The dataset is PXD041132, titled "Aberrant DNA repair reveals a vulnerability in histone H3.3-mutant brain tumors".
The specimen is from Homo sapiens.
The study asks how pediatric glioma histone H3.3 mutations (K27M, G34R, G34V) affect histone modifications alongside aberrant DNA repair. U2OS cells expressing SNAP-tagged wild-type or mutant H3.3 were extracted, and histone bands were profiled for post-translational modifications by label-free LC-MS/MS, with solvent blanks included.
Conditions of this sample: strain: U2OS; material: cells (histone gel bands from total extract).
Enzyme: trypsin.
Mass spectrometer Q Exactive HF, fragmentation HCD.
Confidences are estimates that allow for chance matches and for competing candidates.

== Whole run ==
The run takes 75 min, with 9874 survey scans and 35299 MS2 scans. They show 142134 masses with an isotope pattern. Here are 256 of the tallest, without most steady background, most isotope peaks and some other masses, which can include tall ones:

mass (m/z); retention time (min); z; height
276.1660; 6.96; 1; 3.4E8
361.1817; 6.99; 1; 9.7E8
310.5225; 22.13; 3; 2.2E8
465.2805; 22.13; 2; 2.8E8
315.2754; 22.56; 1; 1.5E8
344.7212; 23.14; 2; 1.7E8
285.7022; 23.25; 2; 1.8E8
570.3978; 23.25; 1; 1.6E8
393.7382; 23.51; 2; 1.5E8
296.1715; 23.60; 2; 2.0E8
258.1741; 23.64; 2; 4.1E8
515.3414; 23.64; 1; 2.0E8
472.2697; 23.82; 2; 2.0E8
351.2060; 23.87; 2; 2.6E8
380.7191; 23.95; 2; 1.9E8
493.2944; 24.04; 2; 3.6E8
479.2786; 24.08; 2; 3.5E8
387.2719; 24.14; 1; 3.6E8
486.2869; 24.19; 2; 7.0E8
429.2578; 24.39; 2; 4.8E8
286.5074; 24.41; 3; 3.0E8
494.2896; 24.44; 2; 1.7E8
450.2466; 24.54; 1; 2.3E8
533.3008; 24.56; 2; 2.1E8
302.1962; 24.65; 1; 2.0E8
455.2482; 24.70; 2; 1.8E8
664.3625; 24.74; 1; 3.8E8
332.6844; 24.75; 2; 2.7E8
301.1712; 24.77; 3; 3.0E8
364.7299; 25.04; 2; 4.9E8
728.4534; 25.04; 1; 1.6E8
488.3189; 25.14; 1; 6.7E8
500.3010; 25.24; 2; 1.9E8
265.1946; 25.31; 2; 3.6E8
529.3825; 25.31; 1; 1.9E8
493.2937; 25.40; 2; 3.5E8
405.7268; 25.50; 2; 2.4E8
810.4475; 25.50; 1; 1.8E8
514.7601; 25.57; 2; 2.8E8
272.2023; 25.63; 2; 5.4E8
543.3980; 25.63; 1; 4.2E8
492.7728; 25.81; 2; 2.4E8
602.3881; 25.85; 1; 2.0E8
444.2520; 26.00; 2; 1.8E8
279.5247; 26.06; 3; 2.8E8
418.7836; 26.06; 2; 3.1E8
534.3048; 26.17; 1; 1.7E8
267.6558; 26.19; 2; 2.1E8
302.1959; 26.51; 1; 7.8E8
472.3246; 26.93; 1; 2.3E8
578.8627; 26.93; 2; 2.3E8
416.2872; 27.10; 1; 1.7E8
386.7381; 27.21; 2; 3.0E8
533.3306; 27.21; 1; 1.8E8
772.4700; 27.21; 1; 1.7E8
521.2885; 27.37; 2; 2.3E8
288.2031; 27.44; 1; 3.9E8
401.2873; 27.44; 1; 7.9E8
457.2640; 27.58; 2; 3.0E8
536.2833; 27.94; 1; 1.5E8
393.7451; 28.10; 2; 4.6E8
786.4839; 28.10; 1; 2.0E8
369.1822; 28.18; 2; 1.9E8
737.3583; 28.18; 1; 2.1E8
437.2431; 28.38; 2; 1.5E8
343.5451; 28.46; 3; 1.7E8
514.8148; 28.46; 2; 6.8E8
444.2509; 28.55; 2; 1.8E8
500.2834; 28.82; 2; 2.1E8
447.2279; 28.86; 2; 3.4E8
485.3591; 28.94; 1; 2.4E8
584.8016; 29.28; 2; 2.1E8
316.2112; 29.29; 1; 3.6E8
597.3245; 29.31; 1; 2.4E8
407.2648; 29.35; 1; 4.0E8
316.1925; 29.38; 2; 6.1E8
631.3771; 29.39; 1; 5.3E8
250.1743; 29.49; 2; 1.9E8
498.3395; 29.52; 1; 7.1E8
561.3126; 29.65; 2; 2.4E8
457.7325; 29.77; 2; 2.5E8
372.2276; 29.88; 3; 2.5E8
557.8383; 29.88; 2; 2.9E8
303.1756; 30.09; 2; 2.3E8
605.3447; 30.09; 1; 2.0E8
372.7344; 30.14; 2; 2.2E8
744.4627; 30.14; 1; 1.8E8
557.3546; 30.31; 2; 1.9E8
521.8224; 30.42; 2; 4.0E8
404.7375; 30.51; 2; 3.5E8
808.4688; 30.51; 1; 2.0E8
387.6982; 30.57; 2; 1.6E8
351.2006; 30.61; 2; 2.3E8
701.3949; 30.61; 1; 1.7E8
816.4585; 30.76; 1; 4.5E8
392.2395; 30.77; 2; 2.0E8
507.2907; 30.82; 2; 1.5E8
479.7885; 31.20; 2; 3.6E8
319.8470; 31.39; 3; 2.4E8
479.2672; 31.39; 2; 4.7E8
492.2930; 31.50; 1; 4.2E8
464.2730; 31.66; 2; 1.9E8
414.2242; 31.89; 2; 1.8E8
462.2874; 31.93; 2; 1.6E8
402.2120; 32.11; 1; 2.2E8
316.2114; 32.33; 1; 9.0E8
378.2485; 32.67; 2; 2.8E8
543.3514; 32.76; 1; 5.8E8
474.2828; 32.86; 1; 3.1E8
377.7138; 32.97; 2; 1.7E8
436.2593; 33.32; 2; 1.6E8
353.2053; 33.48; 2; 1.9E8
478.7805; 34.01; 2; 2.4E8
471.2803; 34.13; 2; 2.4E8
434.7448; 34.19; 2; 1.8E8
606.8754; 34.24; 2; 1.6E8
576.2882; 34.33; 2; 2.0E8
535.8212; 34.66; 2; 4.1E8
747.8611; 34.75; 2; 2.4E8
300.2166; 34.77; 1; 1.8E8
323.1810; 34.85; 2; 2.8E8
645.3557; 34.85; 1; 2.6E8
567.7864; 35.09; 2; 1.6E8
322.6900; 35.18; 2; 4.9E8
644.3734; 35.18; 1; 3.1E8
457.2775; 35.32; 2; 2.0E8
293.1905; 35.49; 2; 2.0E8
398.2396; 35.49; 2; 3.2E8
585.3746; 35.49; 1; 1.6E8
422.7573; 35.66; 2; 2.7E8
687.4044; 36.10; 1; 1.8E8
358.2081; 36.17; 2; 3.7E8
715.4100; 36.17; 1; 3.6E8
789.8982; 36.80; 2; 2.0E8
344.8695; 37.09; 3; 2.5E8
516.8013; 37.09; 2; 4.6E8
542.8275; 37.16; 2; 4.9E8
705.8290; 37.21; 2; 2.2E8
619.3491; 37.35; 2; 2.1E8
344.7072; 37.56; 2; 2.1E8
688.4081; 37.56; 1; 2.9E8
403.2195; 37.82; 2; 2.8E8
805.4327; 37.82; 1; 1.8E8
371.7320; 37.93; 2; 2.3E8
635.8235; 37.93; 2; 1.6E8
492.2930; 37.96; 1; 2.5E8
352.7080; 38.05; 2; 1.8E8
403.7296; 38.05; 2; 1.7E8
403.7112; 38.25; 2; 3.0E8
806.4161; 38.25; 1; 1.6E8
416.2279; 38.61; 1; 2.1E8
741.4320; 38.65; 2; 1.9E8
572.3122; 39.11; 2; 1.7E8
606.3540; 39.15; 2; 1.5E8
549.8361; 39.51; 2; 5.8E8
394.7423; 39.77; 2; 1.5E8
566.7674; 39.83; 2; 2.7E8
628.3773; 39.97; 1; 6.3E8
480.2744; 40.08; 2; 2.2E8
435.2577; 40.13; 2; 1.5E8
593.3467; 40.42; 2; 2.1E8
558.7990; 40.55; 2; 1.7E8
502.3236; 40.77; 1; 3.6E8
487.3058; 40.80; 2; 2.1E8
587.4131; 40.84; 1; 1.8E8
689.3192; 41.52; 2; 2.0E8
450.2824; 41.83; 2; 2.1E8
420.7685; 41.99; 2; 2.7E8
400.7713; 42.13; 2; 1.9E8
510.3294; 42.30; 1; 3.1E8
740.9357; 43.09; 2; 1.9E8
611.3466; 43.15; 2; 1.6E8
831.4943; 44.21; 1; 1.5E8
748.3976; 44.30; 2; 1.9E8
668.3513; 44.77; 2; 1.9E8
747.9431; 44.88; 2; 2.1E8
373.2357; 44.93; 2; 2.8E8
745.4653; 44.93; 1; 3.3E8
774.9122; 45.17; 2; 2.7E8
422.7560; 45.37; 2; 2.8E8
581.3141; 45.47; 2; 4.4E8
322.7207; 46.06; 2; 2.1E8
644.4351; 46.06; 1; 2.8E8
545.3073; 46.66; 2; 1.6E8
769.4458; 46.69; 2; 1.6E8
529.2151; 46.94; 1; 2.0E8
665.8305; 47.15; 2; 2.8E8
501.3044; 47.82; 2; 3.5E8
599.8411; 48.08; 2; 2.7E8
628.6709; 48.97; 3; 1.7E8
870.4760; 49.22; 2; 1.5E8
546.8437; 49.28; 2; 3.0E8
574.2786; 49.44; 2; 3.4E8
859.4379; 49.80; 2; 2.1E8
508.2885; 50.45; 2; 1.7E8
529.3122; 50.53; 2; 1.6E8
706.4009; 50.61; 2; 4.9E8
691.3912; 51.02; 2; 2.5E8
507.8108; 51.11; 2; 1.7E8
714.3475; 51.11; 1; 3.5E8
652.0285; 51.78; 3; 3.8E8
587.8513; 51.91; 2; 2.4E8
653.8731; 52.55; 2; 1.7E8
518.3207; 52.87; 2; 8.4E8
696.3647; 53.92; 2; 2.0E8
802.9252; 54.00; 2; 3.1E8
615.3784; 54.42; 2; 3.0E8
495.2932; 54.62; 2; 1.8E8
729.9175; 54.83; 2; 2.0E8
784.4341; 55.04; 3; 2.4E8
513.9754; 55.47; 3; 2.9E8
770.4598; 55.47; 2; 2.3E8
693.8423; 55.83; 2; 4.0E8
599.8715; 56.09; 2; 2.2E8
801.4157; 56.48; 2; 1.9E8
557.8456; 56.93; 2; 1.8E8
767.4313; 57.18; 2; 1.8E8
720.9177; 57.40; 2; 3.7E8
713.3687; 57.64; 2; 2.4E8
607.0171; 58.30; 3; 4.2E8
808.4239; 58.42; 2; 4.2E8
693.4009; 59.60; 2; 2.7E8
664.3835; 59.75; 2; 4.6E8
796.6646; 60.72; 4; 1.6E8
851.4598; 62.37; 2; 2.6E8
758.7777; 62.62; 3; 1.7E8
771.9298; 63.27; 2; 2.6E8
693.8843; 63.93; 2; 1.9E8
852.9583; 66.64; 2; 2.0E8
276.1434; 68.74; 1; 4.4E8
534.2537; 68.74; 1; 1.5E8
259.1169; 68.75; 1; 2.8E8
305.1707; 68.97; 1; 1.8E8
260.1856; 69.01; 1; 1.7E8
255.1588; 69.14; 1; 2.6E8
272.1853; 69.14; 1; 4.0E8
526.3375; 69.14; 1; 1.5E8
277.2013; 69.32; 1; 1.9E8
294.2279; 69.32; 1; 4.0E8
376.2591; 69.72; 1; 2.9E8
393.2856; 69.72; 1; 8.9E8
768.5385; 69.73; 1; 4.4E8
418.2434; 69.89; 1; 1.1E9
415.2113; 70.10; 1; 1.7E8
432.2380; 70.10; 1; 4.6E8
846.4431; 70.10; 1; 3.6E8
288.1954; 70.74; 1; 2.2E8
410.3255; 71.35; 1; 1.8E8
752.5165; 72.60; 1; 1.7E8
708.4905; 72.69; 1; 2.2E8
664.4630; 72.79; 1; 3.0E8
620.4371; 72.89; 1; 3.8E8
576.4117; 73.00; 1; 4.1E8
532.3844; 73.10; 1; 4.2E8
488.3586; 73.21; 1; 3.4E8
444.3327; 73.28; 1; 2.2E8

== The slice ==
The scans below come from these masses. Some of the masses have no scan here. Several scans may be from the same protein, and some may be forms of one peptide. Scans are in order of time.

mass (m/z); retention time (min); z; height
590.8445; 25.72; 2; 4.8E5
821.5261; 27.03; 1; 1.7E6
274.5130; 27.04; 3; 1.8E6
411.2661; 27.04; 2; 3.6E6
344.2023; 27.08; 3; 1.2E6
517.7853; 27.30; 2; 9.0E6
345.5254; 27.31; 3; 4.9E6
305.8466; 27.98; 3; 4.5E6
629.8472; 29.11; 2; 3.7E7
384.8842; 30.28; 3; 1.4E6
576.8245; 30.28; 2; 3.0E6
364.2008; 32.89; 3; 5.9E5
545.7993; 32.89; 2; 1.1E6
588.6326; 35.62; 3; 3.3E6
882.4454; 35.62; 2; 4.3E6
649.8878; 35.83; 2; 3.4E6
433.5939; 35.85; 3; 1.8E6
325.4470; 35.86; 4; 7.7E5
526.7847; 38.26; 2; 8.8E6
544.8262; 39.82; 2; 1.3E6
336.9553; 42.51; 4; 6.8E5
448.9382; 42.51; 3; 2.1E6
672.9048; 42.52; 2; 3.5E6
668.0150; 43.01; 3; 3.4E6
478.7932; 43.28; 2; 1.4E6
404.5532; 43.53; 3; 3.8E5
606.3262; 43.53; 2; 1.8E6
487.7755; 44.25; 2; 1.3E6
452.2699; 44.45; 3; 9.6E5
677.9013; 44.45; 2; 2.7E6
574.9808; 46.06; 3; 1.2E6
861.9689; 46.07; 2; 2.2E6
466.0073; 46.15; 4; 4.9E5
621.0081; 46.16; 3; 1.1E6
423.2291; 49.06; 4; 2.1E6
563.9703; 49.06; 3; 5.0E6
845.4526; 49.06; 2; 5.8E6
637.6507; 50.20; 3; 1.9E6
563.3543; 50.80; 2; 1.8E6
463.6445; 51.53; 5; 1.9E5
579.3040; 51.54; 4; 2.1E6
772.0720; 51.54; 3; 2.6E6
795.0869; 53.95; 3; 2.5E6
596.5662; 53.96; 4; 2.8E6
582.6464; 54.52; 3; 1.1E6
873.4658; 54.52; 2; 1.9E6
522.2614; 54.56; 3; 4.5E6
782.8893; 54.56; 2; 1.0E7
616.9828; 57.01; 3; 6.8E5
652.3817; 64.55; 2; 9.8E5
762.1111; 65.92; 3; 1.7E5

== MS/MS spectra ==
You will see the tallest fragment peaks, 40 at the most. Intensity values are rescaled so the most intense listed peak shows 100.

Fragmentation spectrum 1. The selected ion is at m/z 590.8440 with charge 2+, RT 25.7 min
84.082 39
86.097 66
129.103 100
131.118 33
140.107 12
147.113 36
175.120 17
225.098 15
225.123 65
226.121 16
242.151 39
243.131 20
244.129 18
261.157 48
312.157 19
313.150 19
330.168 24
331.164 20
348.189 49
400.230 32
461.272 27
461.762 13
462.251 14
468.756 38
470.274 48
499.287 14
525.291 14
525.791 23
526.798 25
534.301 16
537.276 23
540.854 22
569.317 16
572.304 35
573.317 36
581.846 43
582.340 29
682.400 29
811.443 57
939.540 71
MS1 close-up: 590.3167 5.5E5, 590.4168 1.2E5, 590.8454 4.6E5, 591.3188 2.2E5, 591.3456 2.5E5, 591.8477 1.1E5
Candidate: LQKEIERHK (confidence 99%)
Fragment ions: K-NH3 immonium (84.082), L/I immonium (86.097), y1-H2O (129.103), y1 (147.113), b2-NH3 (225.123), b2 (242.151), y7-H2O 2+ (461.272), y7-NH3 2+ (461.762), y7 2+ (470.274), b4 (499.287), y8-NH3 2+ (525.791), y8 2+ (534.301), y4 (569.317), prec-H2O 2+ (581.846), y5 (682.400), y6 (811.443), y7 (939.540)

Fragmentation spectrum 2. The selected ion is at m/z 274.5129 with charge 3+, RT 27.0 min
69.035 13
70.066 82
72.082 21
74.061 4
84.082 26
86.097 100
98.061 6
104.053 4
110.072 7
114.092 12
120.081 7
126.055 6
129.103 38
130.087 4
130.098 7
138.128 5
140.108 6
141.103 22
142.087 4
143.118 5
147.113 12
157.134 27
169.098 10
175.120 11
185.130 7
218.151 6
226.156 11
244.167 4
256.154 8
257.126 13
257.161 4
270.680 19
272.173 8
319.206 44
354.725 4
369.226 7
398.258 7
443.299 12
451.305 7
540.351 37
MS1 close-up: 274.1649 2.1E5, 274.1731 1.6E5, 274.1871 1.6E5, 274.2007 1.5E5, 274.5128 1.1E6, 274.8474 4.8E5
Candidate: LAPPPKKA (confidence 99%)
Fragment ions: P immonium (70.066), K-NH3 immonium (84.082), L/I immonium (86.097), internal-AP-CO (141.103), a2 (157.134), internal-AP (169.098), b2 (185.130), y2 (218.151), internal-PK (226.156), y5 2+ (270.680), y6 2+ (319.206), y7 2+ (354.725), y4 (443.299), internal-PPKK (451.305), y5 (540.351)

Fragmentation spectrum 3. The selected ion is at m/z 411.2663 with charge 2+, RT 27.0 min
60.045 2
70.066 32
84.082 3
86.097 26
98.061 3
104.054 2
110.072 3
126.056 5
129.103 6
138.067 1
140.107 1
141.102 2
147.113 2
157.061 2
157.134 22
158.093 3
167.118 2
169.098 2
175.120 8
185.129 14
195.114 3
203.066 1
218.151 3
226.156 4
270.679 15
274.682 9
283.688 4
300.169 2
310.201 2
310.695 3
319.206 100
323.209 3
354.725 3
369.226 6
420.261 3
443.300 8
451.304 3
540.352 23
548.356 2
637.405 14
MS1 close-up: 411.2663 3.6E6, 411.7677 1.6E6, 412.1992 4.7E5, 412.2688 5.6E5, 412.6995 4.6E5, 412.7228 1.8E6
The same neutral mass as scan 2, at another charge and at about the same time. The peaks in common include scan 2's b2, y2, y4, y5, y5 2+, y6 2+ and y7 2+.
Candidate: LAPPPKKA (confidence 99%)
Fragment ions: P immonium (70.066), K-NH3 immonium (84.082), L/I immonium (86.097), internal-AP-CO (141.102), a2 (157.134), b2-H2O (167.118), internal-AP (169.098), b2 (185.129), internal-PP (195.114), y2 (218.151), internal-PK (226.156), y5 2+ (270.679), y6-NH3 2+ (310.695), y6 2+ (319.206), internal-PPK (323.209), y7 2+ (354.725), internal-PPPK (420.261), y4 (443.300), internal-PPKK (451.304), y5 (540.352), internal-PPPKK (548.356), y6 (637.405)

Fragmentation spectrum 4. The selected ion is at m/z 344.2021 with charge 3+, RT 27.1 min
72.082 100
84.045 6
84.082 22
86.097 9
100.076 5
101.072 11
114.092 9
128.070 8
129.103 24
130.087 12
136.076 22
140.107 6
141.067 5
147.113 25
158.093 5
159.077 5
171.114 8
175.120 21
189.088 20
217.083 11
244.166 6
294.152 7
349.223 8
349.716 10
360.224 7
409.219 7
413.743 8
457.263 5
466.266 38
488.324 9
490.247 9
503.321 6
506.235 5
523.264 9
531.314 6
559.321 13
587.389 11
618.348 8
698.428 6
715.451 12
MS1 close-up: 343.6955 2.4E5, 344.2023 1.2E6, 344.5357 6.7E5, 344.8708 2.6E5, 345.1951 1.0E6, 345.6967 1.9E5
Candidate: VSEQVKNVK (confidence 99%)
Fragment ions: V immonium (72.082), E-H2O immonium (84.045), K-NH3 immonium (84.082), Q immonium (101.072), y1-H2O (129.103), y1-NH3 (130.087), y1 (147.113), internal-SE-CO (189.088), internal-SE (217.083), y6-NH3 2+ (349.716), y3 (360.224), y7-H2O 2+ (413.743), y8-H2O 2+ (457.263), y8 2+ (466.266), y4 (488.324), y5 (587.389), y6-NH3 (698.428), y6 (715.451)

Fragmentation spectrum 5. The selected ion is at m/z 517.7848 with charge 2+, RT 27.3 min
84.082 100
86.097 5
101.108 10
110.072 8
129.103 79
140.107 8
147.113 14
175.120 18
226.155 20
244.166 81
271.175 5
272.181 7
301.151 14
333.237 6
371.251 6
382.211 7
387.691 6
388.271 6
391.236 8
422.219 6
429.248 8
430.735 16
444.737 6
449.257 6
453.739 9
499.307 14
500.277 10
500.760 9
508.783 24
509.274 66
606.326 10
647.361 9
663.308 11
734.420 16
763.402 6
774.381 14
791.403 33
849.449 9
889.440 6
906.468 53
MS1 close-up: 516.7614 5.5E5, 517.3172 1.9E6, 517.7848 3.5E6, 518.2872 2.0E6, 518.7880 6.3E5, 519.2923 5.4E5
Candidate: KGDKTNFPK (confidence 99%)
Fragment ions: K-NH3 immonium (84.082), a1 (101.108), y1-H2O (129.103), y1 (147.113), y2-H2O (226.155), y2 (244.166), b3 (301.151), b7-NH3 2+ (387.691), y3 (391.236), b4 (429.248), b8 2+ (444.737), y8 2+ (453.739), prec-H2O 2+ (508.783), prec-NH3 2+ (509.274), y5 (606.326), y6 (734.420), b7-NH3 (774.381), b7 (791.403), y7 (849.449), y8-NH3 (889.440), y8 (906.468)

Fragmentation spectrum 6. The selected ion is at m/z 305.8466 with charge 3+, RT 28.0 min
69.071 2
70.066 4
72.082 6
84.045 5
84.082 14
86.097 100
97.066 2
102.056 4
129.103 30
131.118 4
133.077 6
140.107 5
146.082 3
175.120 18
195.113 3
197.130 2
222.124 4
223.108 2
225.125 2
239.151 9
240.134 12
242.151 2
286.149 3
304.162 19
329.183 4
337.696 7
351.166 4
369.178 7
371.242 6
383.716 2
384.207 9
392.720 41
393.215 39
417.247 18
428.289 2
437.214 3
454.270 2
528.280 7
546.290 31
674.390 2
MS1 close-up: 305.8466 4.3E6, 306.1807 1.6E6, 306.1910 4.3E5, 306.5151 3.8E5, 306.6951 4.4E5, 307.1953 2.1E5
Compared with scan 1, this peptide measures about 265.16 Da lighter. The peaks in common include that scan's b2. Moved by the same mass, divided by the ion's charge: scan 1's y4 to 304.162 (y2 here), y5 to 417.247 (y3 here), y6 to 546.290 (y4 here), y7 to 674.390 (y5 here), y7 2+ to 337.696 (y5 2+ here).
Candidate: LQKEIER (confidence 98%)
Fragment ions: E-H2O immonium (84.045), K-NH3 immonium (84.082), L/I immonium (86.097), E immonium (102.056), y1 (175.120), b2-NH3 (225.125), b2 (242.151), y2-H2O (286.149), y2 (304.162), y5-NH3 2+ (329.183), y5 2+ (337.696), y6-H2O 2+ (392.720), y6-NH3 2+ (393.215), y3 (417.247), y4-H2O (528.280), y4 (546.290), y5 (674.390)

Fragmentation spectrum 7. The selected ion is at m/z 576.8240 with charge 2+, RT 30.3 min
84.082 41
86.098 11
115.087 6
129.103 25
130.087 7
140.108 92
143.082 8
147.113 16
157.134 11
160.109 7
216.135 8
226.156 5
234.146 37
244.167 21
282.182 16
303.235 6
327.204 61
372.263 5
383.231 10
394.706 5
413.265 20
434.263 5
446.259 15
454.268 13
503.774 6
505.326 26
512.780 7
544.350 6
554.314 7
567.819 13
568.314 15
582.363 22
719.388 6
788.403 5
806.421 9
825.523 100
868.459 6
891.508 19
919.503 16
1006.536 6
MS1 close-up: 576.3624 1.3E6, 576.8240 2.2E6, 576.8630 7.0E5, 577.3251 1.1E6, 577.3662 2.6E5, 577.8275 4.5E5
Candidate: RFKGTESISK (confidence 90%)
Fragment ions: K-NH3 immonium (84.082), L/I immonium (86.098), y1-H2O (129.103), y1-NH3 (130.087), y1 (147.113), y2-H2O (216.135), y2 (234.146), b7-H2O 2+ (394.706), y4 (434.263), b9 2+ (503.774), prec-H2O 2+ (567.819), prec-NH3 2+ (568.314), b6 (719.388), b7-H2O (788.403), b7 (806.421), a8 (891.508), b8 (919.503), b9 (1006.536)

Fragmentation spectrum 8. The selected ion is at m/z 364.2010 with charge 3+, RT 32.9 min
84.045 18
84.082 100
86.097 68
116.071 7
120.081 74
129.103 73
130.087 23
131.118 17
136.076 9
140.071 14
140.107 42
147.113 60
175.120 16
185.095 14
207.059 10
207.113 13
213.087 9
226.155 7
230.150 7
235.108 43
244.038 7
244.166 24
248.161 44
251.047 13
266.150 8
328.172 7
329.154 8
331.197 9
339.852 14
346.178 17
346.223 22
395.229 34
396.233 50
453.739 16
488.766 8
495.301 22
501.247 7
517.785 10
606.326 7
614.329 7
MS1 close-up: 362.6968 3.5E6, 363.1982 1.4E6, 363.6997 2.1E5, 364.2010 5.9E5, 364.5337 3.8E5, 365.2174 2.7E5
Against scan 5, this peptide measures about 56.03 Da heavier. Recurring here: that scan's y1, y2, y5 and y8 2+.
Candidate: K(prop)GDKTNFPK (confidence 85%); something else (confidence 15%)
Fragment ions: K-NH3 immonium (84.082), F immonium (120.081), y1-H2O (129.103), y1-NH3 (130.087), y1 (147.113), y2-H2O (226.155), y2 (244.166), y8 2+ (453.739), y5 (606.326)

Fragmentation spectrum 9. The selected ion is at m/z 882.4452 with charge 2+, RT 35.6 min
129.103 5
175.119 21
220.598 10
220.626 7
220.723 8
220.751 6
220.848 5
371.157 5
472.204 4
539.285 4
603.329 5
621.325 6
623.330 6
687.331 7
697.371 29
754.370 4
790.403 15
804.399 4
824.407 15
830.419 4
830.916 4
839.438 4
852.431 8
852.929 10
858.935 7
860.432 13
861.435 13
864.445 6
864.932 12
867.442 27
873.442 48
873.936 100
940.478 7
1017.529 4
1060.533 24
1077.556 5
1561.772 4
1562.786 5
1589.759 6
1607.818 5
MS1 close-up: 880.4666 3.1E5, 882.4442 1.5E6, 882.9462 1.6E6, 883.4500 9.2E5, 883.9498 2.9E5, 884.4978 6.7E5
Candidate: SPGETSKPRPFAGGGYR (confidence 90%)
Fragment ions: y1 (175.119), b4 (371.157), b5 (472.204), y10 2+ (539.285), y11 2+ (603.329), b7 (687.331), y13 2+ (697.371), y15 2+ (790.403), y8 (824.407), y16-NH3 2+ (830.419), y16-NH3 2+ isotope (830.916), prec-H2O 2+ (873.442), prec-NH3 2+ (873.936), b9 (940.478), y10-NH3 (1060.533), y10 (1077.556), y15-H2O (1561.772), y15-NH3 (1562.786), b16 (1589.759)

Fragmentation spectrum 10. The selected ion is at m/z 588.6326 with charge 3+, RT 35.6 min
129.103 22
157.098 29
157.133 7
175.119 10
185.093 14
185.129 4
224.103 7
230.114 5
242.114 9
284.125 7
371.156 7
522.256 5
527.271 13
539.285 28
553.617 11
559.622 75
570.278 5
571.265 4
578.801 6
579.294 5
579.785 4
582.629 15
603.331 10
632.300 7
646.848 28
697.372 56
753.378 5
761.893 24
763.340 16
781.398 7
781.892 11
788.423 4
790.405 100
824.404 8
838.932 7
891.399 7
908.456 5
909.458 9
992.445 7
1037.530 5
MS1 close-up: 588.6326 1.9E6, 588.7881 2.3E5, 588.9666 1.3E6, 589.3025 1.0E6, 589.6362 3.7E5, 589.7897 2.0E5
The same neutral mass as scan 9, at another charge and at about the same time. Recurring here: that scan's b4, y1, y8, y10 2+, y11 2+, y13 2+ and y15 2+.
Candidate: SPGETSKPRPFAGGGYR (confidence 99%)
Fragment ions: a2 (157.098), y1 (175.119), b2 (185.093), b3-H2O (224.103), b3 (242.114), internal-PGE (284.125), b4 (371.156), y15 3+ (527.271), y10 2+ (539.285), y16 3+ (559.622), prec-H2O 3+ (582.629), y11 2+ (603.331), y12 2+ (646.848), y13 2+ (697.372), y14-NH3 2+ (753.378), y14 2+ (761.893), y15-H2O 2+ (781.398), y15-NH3 2+ (781.892), y15 2+ (790.405), y8 (824.404), y16 2+ (838.932), b10 (1037.530)

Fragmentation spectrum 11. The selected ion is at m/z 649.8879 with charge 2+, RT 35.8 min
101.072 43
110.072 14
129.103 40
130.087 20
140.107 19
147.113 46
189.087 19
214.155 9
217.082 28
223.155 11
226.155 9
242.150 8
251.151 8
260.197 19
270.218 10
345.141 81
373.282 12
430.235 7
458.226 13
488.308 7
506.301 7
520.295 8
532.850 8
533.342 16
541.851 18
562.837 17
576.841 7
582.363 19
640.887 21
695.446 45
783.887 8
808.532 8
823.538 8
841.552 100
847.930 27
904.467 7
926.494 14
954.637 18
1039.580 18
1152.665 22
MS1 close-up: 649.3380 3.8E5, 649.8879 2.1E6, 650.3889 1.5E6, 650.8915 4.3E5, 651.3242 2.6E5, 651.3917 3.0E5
Candidate: SEQLPKKDIIK (confidence 99%)
Fragment ions: Q immonium (101.072), y1-H2O (129.103), y1-NH3 (130.087), y1 (147.113), a2 (189.087), internal-QL-CO (214.155), b2 (217.082), internal-PK (226.155), internal-QL (242.150), y2 (260.197), b3 (345.141), y3 (373.282), b4 (458.226), y4 (488.308), b9 2+ (520.295), y9-H2O 2+ (532.850), y9-NH3 2+ (533.342), y9 2+ (541.851), b10 2+ (576.841), internal-PKKDI (582.363), prec-H2O 2+ (640.887), internal-PKKDII (695.446), y7-H2O (823.538), y7 (841.552), b8 (926.494), y8 (954.637), b9 (1039.580), b10 (1152.665)

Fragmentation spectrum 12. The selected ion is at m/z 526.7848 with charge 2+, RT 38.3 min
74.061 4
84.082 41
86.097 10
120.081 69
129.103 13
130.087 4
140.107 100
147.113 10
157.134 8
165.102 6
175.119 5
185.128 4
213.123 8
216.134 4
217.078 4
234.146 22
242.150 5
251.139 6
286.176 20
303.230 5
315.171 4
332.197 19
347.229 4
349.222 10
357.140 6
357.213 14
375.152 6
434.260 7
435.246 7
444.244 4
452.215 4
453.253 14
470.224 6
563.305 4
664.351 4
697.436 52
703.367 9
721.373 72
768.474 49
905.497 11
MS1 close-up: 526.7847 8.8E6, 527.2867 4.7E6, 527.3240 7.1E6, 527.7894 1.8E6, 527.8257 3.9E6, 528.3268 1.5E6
Against scan 7, the neutral mass is about 100.08 Da lighter. The peaks in common include scan 7's y1, y2 and y4.
Candidate: FK(prop)GTESISK (confidence 90%)
Fragment ions: T immonium (74.061), K-NH3 immonium (84.082), L/I immonium (86.097), F immonium (120.081), y1-H2O (129.103), y1-NH3 (130.087), y1 (147.113), y2-H2O (216.134), y2 (234.146), internal-K(prop)G (242.150), b2-NH3 (315.171), b2 (332.197), y3 (347.229), internal-GTES (375.152), y4 (434.260), y8-H2O 2+ (444.244), y8 2+ (453.253), y5 (563.305), y6 (664.351), y7-H2O (703.367), y7 (721.373), y8 (905.497)

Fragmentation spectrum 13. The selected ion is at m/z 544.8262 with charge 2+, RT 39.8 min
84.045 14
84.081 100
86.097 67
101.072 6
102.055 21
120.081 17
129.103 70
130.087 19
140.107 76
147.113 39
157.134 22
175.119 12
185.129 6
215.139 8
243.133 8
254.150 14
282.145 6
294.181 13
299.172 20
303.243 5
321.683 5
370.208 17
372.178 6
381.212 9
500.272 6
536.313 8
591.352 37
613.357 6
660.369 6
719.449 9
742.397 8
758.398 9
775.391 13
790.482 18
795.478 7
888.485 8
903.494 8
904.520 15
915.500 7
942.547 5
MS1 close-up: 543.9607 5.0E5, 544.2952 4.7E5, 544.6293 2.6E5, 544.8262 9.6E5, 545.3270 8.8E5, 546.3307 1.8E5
Candidate: K(prop)NAKPLSFK (confidence 80%); (prop)-KNAKPLSFK (confidence 10%)
Localization is not certain.
Fragment ions, assuming the first: K-NH3 immonium (84.081), L/I immonium (86.097), F immonium (120.081), y1-H2O (129.103), y1-NH3 (130.087), y1 (147.113), a1 (157.134), b2-NH3 (282.145), y2 (294.181), b2 (299.172), b3 (370.208), y3 (381.212), prec-NH3 2+ (536.313), y5 (591.352), y6 (719.449), y7 (790.482), b7 (795.478), y8 (904.520), b8 (942.547)

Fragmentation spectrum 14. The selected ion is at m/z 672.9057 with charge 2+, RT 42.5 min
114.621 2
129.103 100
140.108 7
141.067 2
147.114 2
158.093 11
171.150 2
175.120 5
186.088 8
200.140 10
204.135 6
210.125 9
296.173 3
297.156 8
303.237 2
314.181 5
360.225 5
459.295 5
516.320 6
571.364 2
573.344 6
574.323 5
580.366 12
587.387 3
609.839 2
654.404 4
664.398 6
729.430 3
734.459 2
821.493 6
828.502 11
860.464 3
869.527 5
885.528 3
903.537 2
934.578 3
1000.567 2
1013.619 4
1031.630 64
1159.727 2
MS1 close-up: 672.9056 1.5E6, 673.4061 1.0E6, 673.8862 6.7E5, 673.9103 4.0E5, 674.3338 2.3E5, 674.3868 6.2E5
Candidate: NAKPLSFKVGVGK (confidence 99%)
Fragment ions: y1-H2O (129.103), y1 (147.114), a2 (158.093), b2 (186.088), internal-AK (200.140), y2 (204.135), b3-H2O (296.173), b3-NH3 (297.156), b3 (314.181), y4 (360.225), y5 (459.295), y10 2+ (516.320), y11-H2O 2+ (571.364), internal-PLSFK (573.344), y11 2+ (580.366), y6 (587.387), prec-NH3 2+ (664.398), y7 (734.459), y8 (821.493), y9 (934.578), y10-H2O (1013.619), y10 (1031.630), y11 (1159.727)

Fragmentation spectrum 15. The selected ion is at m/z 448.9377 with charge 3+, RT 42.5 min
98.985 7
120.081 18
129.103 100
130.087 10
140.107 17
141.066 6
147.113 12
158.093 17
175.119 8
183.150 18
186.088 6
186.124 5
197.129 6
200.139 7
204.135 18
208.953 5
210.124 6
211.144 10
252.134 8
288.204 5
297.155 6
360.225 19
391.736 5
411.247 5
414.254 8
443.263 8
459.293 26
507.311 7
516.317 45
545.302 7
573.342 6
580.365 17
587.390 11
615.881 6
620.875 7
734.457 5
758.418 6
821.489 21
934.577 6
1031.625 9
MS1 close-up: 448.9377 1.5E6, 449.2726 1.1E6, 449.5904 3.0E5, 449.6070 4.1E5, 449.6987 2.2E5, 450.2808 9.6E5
Same neutral mass as scan 14, at another charge and at about the same time. Shared peaks include scan 14's y5, y6, y7, y8, y9, y10, y10 2+ and y11 2+.
Candidate: NAKPLSFKVGVGK (confidence 99%)
Fragment ions: F immonium (120.081), y1-H2O (129.103), y1-NH3 (130.087), y1 (147.113), a2 (158.093), internal-PL-CO (183.150), b2 (186.088), y2-H2O (186.124), internal-AK (200.139), y2 (204.135), internal-PL (211.144), b3-NH3 (297.155), y4 (360.225), y8 2+ (411.247), prec-NH3 3+ (443.263), y5 (459.293), y10-H2O 2+ (507.311), y10 2+ (516.317), internal-PLSFK (573.342), y11 2+ (580.365), y6 (587.390), y12 2+ (615.881), y7 (734.457), b7 (758.418), y8 (821.489), y9 (934.577), y10 (1031.625)

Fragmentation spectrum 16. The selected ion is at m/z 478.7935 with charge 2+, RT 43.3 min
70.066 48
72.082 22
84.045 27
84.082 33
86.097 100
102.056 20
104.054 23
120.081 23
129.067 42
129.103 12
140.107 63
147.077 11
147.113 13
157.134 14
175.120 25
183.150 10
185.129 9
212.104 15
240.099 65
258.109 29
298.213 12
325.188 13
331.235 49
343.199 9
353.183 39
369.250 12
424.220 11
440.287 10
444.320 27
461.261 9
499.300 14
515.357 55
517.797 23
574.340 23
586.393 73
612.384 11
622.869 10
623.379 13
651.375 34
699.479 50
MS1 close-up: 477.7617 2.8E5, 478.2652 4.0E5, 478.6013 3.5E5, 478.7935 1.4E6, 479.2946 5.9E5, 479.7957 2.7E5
Candidate: EQLAALK(prop)K (confidence 90%)
Fragment ions: E-H2O immonium (84.045), K-NH3 immonium (84.082), L/I immonium (86.097), a1 (102.056), y1-H2O (129.103), y1 (147.113), internal-LA-CO (157.134), internal-LA (185.129), b2-H2O (240.099), b2 (258.109), internal-LK(prop) (298.213), y2 (331.235), a3 (343.199), b3-H2O (353.183), internal-ALK(prop) (369.250), b4-H2O (424.220), internal-AALK(prop) (440.287), y3 (444.320), y4 (515.357), y5 (586.393), y6 (699.479)

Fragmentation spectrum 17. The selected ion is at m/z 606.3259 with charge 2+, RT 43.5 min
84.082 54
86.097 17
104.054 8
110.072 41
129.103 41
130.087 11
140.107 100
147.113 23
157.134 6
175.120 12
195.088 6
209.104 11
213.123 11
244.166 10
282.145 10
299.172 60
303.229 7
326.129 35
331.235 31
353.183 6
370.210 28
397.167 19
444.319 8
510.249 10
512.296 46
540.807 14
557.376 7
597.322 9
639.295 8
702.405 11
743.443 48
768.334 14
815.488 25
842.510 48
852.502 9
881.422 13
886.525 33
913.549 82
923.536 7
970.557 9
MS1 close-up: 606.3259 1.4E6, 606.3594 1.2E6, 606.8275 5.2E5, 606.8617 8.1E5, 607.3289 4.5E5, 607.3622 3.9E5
Candidate: MGHALEEIK(prop)K (confidence 90%)
Fragment ions: K-NH3 immonium (84.082), L/I immonium (86.097), M immonium (104.054), H immonium (110.072), y1-H2O (129.103), y1-NH3 (130.087), y1 (147.113), b3 (326.129), y2 (331.235), b4 (397.167), y3 (444.319), b5 (510.249), y8 2+ (512.296), y9 2+ (540.807), prec-H2O 2+ (597.322), b6 (639.295), y5 (702.405), b7 (768.334), y6 (815.488), b8 (881.422), y7 (886.525)

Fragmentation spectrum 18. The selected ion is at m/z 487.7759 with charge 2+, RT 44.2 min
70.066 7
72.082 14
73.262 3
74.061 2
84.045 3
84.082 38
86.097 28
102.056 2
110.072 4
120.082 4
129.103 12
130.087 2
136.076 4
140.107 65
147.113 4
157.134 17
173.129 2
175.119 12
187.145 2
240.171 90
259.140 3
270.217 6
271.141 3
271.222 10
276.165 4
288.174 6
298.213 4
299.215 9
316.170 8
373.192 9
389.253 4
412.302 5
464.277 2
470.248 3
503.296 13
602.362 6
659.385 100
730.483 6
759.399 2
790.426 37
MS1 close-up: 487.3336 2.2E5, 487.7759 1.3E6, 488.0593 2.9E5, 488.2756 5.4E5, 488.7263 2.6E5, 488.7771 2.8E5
Candidate: K(prop)MGVNLTR (confidence 85%); (prop)-KMGVNLTR (confidence 5%)
Localization is not certain.
Fragment ions, assuming the first: V immonium (72.082), T immonium (74.061), L/I immonium (86.097), a1 (157.134), y1 (175.119), y2-NH3 (259.140), internal-GVN (271.141), y2 (276.165), a2 (288.174), b2 (316.170), b3 (373.192), y3 (389.253), y4 (503.296), y5 (602.362), y6 (659.385), y7 (790.426)

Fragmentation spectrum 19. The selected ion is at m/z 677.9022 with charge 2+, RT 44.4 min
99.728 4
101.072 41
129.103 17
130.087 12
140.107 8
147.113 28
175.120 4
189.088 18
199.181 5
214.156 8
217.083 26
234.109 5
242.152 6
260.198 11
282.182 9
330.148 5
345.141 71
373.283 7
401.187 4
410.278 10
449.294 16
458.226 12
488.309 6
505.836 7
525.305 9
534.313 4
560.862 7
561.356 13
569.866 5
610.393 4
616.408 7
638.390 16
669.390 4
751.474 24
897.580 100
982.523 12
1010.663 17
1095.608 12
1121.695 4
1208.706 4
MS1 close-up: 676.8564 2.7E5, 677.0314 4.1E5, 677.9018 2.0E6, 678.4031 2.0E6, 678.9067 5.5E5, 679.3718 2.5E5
Against scan 11, the neutral mass is about 56.03 Da heavier. Recurring here: that scan's b2, b3, b4, y1, y2, y3 and y4. Shifted by that mass, divided by the ion's charge: that scan's b8 to 982.523, b9 to 1095.608, y7 to 897.580, y8 to 1010.663, y9 2+ to 569.866.
Candidate: SEQLPK(prop)KDIIK (confidence 85%); something else (confidence 15%)
Fragment ions: Q immonium (101.072), y1-H2O (129.103), y1-NH3 (130.087), y1 (147.113), a2 (189.088), internal-QL-CO (214.156), b2 (217.083), internal-QL (242.152), y2 (260.198), internal-PK(prop) (282.182), b3 (345.141), y3 (373.283), internal-PK(prop)K (410.278), y7 2+ (449.294), b4 (458.226), y4 (488.309), y8 2+ (505.836), internal-PK(prop)KD (525.305), y9-H2O 2+ (560.862), y9-NH3 2+ (561.356), y9 2+ (569.866), y5 (616.408), internal-PK(prop)KDI (638.390), prec-NH3 2+ (669.390), internal-PK(prop)KDII (751.474), y7 (897.580), b8 (982.523), y8 (1010.663), b9 (1095.608), y9-NH3 (1121.695)

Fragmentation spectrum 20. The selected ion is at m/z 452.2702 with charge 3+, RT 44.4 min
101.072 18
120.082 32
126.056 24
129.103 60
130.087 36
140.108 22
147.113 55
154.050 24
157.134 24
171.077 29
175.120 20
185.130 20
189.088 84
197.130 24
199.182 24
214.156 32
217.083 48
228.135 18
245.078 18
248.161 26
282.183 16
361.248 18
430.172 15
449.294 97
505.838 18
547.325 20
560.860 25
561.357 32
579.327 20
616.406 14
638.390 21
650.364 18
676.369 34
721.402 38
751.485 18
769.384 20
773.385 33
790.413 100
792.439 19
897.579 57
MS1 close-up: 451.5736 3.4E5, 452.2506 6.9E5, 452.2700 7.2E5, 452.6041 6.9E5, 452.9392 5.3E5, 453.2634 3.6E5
Same neutral mass as scan 19, in a different charge state and at about the same time. The peaks in common include scan 19's b2, y1, y5, y7, y7 2+ and y8 2+.
Candidate: SEQLPK(prop)KDIIK (confidence 90%)
Fragment ions: Q immonium (101.072), y1-H2O (129.103), y1-NH3 (130.087), y1 (147.113), a2 (189.088), b2 (217.083), y7 2+ (449.294), y8 2+ (505.838), y9-H2O 2+ (560.860), y9-NH3 2+ (561.357), y5 (616.406), internal-PK(prop)KDI (638.390), y7 (897.579)

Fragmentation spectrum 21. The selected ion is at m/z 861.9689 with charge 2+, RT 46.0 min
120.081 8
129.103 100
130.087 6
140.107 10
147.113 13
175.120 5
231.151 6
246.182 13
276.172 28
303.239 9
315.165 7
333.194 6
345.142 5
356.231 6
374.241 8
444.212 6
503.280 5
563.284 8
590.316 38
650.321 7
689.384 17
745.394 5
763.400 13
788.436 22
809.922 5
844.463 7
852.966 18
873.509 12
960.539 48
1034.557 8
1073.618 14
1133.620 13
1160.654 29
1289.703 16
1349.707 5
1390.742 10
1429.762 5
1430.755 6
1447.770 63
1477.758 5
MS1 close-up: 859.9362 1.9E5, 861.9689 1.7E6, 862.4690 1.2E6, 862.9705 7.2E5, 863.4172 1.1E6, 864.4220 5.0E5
Candidate: FKGTESISK(prop)VSEQVK (confidence 90%)
Fragment ions: F immonium (120.081), y1-H2O (129.103), y1-NH3 (130.087), y1 (147.113), y2 (246.182), b2 (276.172), b3 (333.194), internal-SEQ (345.142), y3-H2O (356.231), y3 (374.241), internal-VSEQ (444.212), y4 (503.280), b5 (563.284), y5 (590.316), b6 (650.321), y6 (689.384), b7-H2O (745.394), b7 (763.400), y14 2+ (788.436), prec-H2O 2+ (852.966), y7 (873.509), y8 (960.539), b9 (1034.557), y9 (1073.618), b10 (1133.620), y10 (1160.654), y11 (1289.703), b12 (1349.707), y12 (1390.742), y13-H2O (1429.762), y13-H2O isotope (1430.755), y13 (1447.770), b13 (1477.758)

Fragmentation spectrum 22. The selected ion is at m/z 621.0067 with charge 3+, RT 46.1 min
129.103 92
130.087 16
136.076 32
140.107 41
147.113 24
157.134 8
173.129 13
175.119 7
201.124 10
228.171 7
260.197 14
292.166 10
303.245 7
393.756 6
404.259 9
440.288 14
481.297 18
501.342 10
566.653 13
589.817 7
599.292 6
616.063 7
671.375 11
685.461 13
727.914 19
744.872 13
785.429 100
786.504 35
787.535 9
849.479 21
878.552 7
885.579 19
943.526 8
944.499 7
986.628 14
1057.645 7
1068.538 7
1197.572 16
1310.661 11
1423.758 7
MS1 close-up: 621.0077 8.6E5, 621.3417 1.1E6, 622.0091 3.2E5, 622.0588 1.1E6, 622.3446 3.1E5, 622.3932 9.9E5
Candidate: YKDIIRQPSEEEIIK (confidence 99%)
Fragment ions: y1-H2O (129.103), y1-NH3 (130.087), Y immonium (136.076), y1 (147.113), y2 (260.197), b2 (292.166), y14 3+ (566.653), y11 2+ (671.375), y12 2+ (727.914), b12 2+ (744.872), y13 2+ (785.429), y14 2+ (849.479), y8 (944.499)

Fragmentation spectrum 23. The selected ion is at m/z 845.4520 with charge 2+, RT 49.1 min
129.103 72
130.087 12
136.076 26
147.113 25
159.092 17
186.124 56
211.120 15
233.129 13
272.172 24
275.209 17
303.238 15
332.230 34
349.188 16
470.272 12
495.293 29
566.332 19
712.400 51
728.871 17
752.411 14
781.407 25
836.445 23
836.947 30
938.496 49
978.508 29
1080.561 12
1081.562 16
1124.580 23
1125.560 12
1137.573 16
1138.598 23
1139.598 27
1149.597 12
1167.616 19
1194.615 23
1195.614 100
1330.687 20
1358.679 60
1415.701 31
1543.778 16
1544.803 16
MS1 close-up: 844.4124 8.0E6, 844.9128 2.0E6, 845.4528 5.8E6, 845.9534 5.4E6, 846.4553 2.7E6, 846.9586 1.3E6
Candidate: ARLEIEPEWAYGKK (confidence 99%)
Fragment ions: y1-H2O (129.103), y1-NH3 (130.087), Y immonium (136.076), y1 (147.113), W immonium (159.092), internal-GK (186.124), b2-NH3 (211.120), y2 (275.209), y3 (332.230), internal-YGK (349.188), b4 (470.272), y4 (495.293), y5 (566.332), b6 (712.400), y6 (752.411), prec-H2O 2+ (836.445), prec-NH3 2+ (836.947), b8 (938.496), y8 (978.508), b9 (1124.580), a10 (1167.616), b10 (1195.614), a11 (1330.687), b11 (1358.679), b12 (1415.701)

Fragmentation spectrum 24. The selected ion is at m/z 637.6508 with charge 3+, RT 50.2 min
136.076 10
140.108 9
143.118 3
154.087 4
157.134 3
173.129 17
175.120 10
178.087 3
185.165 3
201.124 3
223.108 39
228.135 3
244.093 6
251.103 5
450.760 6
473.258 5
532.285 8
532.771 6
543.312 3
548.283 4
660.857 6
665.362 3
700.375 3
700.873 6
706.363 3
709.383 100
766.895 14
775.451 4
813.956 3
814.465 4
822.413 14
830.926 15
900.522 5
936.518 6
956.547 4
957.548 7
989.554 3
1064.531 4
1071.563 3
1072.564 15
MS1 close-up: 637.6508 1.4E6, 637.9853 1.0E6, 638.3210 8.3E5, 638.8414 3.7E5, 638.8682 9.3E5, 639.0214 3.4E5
Candidate: SYQDPSNAQFLESIRR (confidence 90%)
Fragment ions: Y immonium (136.076), internal-SI-CO (173.129), y1 (175.120), internal-SI (201.124), a2 (223.108), internal-QD (244.093), b2 (251.103), y11 2+ (660.857), y12-H2O 2+ (700.375), y12-NH3 2+ (700.873), y12 2+ (709.383), y13 2+ (766.895), y14-NH3 2+ (822.413), y14 2+ (830.926)

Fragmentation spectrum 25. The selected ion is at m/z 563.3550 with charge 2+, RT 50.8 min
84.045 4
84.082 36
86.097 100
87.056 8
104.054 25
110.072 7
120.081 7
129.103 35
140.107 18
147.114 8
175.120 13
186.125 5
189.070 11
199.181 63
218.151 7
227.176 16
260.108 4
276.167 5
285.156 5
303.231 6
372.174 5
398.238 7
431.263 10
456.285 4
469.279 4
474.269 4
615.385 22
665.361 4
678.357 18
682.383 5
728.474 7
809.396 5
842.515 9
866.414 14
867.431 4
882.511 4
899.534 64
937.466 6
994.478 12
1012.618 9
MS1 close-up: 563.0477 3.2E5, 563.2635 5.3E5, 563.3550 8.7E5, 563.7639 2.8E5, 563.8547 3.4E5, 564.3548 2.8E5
Candidate: LLGNIK(prop)NVAK (confidence 90%)
Fragment ions: K-NH3 immonium (84.082), L/I immonium (86.097), N immonium (87.056), y1-H2O (129.103), y1 (147.114), a2 (199.181), y2 (218.151), b2 (227.176), internal-LGN (285.156), b4 (398.238), y4 (431.263), internal-GNIK(prop) (469.279), y5 (615.385), y6 (728.474), y7 (842.515), y8-NH3 (882.511), y8 (899.534), y9 (1012.618)

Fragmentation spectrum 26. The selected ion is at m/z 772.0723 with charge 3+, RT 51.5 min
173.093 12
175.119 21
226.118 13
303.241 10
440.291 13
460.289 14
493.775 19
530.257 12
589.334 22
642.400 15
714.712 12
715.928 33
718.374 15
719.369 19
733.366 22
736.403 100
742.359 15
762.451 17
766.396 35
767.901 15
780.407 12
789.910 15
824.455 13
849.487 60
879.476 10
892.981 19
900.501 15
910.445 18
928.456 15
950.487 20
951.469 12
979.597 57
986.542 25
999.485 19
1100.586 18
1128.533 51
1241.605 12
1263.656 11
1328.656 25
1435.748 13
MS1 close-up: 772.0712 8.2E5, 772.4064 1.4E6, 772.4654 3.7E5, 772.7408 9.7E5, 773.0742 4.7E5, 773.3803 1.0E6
Candidate: TANKDHLVTAYNHLFETK(prop)R (confidence 90%)
Fragment ions: b2 (173.093), y1 (175.119), y3 (460.289), y7 2+ (493.775), b5 (530.257), y4 (589.334), y17 3+ (714.712), y11 2+ (718.374), y5-NH3 (719.369), b13 2+ (733.366), y5 (736.403), prec-NH3 3+ (766.396), y12 2+ (767.901), b7 (780.407), b14 2+ (789.910), y13 2+ (824.455), y6 (849.487), b8 (879.476), y14 2+ (892.981), y15 2+ (950.487), y7 (986.542), y8 (1100.586), y9 (1263.656), b12 (1328.656), y11 (1435.748)

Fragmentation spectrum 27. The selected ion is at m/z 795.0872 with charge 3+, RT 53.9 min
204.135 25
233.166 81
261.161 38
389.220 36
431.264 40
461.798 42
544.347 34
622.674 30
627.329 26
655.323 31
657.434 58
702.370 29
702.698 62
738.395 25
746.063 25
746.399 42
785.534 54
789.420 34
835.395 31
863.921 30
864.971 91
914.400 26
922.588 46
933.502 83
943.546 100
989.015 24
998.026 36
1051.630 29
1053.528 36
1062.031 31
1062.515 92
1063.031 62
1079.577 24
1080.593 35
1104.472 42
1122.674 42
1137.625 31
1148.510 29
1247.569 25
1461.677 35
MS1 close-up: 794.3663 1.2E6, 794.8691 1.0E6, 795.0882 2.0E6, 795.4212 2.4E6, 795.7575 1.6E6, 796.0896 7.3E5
Candidate: FLQEHGSDSFLAEHKLLGNIK (confidence 99%)
Fragment ions: a2 (233.166), b2 (261.161), b3 (389.220), y4 (431.264), y8 2+ (461.798), y5 (544.347), a5 (627.329), b5 (655.323), y6 (657.434), y20 3+ (746.063), y20 3+ isotope (746.399), y7 (785.534), prec-NH3 3+ (789.420), b15 2+ (863.921), y16 2+ (864.971), b8 (914.400), y8 (922.588), y17 2+ (933.502), y18-H2O 2+ (989.015), y18 2+ (998.026), y9 (1051.630), b19-H2O 2+ (1053.528), y10 (1122.674), b10 (1148.510), b13 (1461.677)

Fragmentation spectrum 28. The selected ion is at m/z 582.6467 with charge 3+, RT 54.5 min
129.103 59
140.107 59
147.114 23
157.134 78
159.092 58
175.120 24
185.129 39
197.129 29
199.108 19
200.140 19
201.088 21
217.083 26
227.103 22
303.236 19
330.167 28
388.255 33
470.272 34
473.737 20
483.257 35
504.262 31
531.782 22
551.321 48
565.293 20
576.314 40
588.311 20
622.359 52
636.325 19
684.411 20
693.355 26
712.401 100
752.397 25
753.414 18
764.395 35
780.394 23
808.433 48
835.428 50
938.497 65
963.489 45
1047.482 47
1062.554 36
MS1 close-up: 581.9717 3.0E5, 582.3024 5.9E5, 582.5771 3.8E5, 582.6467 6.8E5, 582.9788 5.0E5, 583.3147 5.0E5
Relative to scan 23, this peptide measures about 56.03 Da heavier. Recurring here: scan 23's b4, b6, b8 and y1. Moved by the same mass: that scan's y3 to 388.255, y4 to 551.321, y5 to 622.359, y6 to 808.433.
Candidate: ARLEIEPEWAYGK(prop)K (confidence 90%)
Fragment ions: y1-H2O (129.103), y1 (147.114), W immonium (159.092), y3 (388.255), b4 (470.272), y4 (551.321), y5 (622.359), b6 (712.401), y6 (808.433), b8 (938.497)

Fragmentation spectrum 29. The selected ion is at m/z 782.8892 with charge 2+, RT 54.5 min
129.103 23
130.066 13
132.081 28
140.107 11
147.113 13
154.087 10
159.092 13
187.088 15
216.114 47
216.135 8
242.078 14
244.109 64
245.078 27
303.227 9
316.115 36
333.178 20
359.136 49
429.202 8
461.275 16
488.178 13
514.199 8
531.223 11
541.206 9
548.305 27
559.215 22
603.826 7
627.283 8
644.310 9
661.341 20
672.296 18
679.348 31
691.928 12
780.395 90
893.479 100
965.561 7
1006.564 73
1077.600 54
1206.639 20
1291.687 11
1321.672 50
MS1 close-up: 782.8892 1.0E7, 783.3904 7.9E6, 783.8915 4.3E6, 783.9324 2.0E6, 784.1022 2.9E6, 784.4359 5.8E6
Candidate: GWDEALLTMSKGEK (confidence 99%)
Fragment ions: y1-H2O (129.103), y1 (147.113), W immonium (159.092), a2 (216.114), internal-SK (216.135), b2 (244.109), internal-DE (245.078), internal-DEA (316.115), y3 (333.178), b3 (359.136), internal-DEAL (429.202), y4 (461.275), b4 (488.178), a5 (531.223), b5-H2O (541.206), y5 (548.305), b5 (559.215), y11 2+ (603.826), a6 (644.310), y12 2+ (661.341), b6 (672.296), y6 (679.348), y7 (780.395), y8 (893.479), y9 (1006.564), y10 (1077.600), y11 (1206.639), y12 (1321.672)

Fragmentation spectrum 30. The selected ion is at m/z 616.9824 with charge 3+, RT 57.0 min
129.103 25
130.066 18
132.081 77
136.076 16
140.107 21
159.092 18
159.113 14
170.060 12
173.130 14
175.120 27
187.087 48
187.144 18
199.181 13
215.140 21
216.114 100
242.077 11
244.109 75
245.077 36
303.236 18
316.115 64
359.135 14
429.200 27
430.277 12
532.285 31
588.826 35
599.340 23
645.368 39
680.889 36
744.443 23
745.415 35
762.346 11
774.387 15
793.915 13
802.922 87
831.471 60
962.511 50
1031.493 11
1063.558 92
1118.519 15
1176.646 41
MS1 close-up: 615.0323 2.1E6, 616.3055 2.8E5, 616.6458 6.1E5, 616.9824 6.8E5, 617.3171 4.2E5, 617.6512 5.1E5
Candidate: GWDEALLTMSKGEK(prop)AR with an M+1 precursor (confidence 85%); GWDEALLTMSK(prop)GEKAR with an M+1 precursor (confidence 5%)
Localization is not certain.
Fragment ions, assuming the first: W immonium (159.092), y1 (175.120), internal-LT-CO (187.144), internal-LT (215.140), a2 (216.114), b2 (244.109), internal-DE (245.077), internal-DEA (316.115), b3 (359.135), internal-DEAL (429.200), y3 (430.277), y9 2+ (532.285), y10 2+ (588.826), y11 2+ (645.368), y12 2+ (680.889), y6 (744.443), y13 2+ (745.415), y14-H2O 2+ (793.915), y14 2+ (802.922), y7 (831.471), y8 (962.511), y9 (1063.558), y10 (1176.646)

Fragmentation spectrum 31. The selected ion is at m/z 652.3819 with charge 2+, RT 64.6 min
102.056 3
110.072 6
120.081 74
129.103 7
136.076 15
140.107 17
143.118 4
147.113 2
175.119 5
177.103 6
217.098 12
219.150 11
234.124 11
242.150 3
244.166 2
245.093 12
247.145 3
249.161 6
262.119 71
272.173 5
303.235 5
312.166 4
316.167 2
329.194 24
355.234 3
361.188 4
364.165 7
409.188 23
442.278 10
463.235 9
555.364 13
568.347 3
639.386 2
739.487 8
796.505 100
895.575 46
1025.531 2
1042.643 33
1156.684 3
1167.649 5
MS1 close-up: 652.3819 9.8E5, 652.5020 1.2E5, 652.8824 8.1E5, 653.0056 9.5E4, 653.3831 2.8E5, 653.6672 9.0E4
Candidate: FNFVGK(prop)LLGPR (confidence 90%)
Fragment ions: F immonium (120.081), y1 (175.119), internal-FV-CO (219.150), a2 (234.124), internal-GK(prop) (242.150), b2-NH3 (245.093), internal-FV (247.145), b2 (262.119), y2 (272.173), y3-NH3 (312.166), y3 (329.194), internal-GK(prop)L (355.234), internal-NFV (361.188), b3 (409.188), y4 (442.278), y5 (555.364), y6 (739.487), y7 (796.505), y8 (895.575), y9 (1042.643), y10 (1156.684)

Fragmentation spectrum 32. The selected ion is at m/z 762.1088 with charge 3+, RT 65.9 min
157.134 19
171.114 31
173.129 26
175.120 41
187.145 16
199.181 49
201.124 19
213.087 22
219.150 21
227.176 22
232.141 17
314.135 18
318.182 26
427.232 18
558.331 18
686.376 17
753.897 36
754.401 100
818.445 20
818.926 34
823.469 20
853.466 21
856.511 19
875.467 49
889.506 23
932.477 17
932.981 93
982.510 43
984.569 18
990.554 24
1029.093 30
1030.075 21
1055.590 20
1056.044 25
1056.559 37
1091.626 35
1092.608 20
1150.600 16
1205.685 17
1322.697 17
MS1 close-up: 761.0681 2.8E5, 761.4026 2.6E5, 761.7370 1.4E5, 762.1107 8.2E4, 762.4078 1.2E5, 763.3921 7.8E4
Candidate: LLPDTILEK(prop)LTTASQTNIKK with an M+1 precursor (confidence 40%); something else (confidence 60%)
Fragment ions: a2 (199.181), b2 (227.176), y8 (889.506), y9 (990.554), y18 2+ (1029.093), y10 (1091.626)

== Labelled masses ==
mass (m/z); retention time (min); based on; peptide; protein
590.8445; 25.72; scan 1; LQKEIERHK; ATP5IF1
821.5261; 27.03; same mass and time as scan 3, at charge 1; LAPPPKKA; PEA15
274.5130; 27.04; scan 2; LAPPPKKA; PEA15
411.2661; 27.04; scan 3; LAPPPKKA; PEA15
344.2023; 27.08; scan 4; VSEQVKNVK; FKBP3
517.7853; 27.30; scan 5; KGDKTNFPK; FKBP3
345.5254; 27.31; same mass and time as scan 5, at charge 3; KGDKTNFPK; FKBP3
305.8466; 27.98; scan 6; LQKEIER; ATP5IF1 (or a close relative)
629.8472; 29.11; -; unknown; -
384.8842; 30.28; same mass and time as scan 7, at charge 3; RFKGTESISK; FKBP3
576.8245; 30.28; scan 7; RFKGTESISK; FKBP3
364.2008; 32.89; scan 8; K(prop)GDKTNFPK; FKBP3
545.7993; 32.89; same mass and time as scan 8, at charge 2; K(prop)GDKTNFPK; FKBP3
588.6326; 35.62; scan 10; SPGETSKPRPFAGGGYR; NSFL1C
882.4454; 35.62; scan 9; SPGETSKPRPFAGGGYR; NSFL1C
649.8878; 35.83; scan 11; SEQLPKKDIIK; FKBP3
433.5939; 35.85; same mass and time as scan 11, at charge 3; SEQLPKKDIIK; FKBP3
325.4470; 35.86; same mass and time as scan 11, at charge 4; SEQLPKKDIIK; FKBP3
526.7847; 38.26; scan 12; FK(prop)GTESISK; FKBP3
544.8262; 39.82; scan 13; K(prop)NAKPLSFK (site uncertain); FKBP3
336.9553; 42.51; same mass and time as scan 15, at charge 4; NAKPLSFKVGVGK; FKBP3
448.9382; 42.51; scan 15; NAKPLSFKVGVGK; FKBP3
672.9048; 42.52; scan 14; NAKPLSFKVGVGK; FKBP3
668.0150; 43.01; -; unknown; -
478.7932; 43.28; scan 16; EQLAALK(prop)K; ATP5IF1
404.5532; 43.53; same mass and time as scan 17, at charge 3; MGHALEEIK(prop)K; KHDRBS3
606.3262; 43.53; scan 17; MGHALEEIK(prop)K; KHDRBS3
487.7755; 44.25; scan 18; K(prop)MGVNLTR (site uncertain); PYCR2
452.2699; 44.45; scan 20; SEQLPK(prop)KDIIK; FKBP3
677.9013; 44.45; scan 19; SEQLPK(prop)KDIIK; FKBP3
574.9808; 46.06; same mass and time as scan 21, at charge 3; FKGTESISK(prop)VSEQVK; FKBP3
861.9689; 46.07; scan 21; FKGTESISK(prop)VSEQVK; FKBP3
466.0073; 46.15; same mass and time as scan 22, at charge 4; YKDIIRQPSEEEIIK; PEA15
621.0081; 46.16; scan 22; YKDIIRQPSEEEIIK; PEA15
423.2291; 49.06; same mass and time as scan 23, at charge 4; ARLEIEPEWAYGKK; FKBP3
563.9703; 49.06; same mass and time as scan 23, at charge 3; ARLEIEPEWAYGKK; FKBP3
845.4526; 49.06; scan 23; ARLEIEPEWAYGKK; FKBP3
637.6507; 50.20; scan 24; SYQDPSNAQFLESIRR; NSFL1C
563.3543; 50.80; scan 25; LLGNIK(prop)NVAK; FKBP3
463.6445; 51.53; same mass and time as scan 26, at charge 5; TANKDHLVTAYNHLFETK(prop)R; FKBP3
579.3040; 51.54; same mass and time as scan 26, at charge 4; TANKDHLVTAYNHLFETK(prop)R; FKBP3
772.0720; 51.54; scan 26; TANKDHLVTAYNHLFETK(prop)R; FKBP3
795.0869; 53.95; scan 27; FLQEHGSDSFLAEHKLLGNIK; FKBP3
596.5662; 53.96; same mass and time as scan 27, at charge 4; FLQEHGSDSFLAEHKLLGNIK; FKBP3
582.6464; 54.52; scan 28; ARLEIEPEWAYGK(prop)K; FKBP3
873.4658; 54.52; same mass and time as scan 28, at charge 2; ARLEIEPEWAYGK(prop)K; FKBP3
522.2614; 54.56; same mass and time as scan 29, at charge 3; GWDEALLTMSKGEK; FKBP3
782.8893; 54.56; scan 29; GWDEALLTMSKGEK; FKBP3
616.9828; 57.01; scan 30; GWDEALLTMSKGEK(prop)AR with an M+1 precursor (site uncertain); FKBP3
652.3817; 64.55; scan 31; FNFVGK(prop)LLGPR; KHDRBS3 (or a close relative)
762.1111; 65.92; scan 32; LLPDTILEK(prop)LTTASQTNIKK with an M+1 precursor (only a guess); NOL7, if the peptide is right

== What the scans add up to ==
- Scans 1, 6 and 16: 3 peptides of ATPase inhibitor, mitochondrial (ATP5IF1, Q9UII2). These scans cover residues 65-72 and 88-96 of its 106 residues. 1 of the peptides could also come from a close relative.
- Scans 2, 3 and 22: 2 peptides of Astrocytic phosphoprotein PEA-15 (PEA15, Q15121). These scans cover residues 108-130 of its 130 residues.
- Scans 4, 5, 7, 8, 11, 12, 13, 14, 15, 19, 20, 21, 23, 25, 26, 27, 28, 29 and 30: 14 peptides of Peptidyl-prolyl cis-trans isomerase FKBP3 (FKBP3, Q00688). These scans cover residues 17-89, 118-126, 157-170 and 174-201 of its 224 residues.
- Scans 9, 10 and 24: 2 peptides of NSFL1 cofactor p47 (NSFL1C, Q9UNZ2). These scans cover residues 140-156 and 200-215 of its 370 residues.
- Scans 17 and 31: 2 peptides of KH domain-containing, RNA-binding, signal transduction-associated protein 3 (KHDRBS3, O75525). These scans cover residues 70-80 and 144-153 of its 346 residues. 1 of the peptides could also come from a close relative.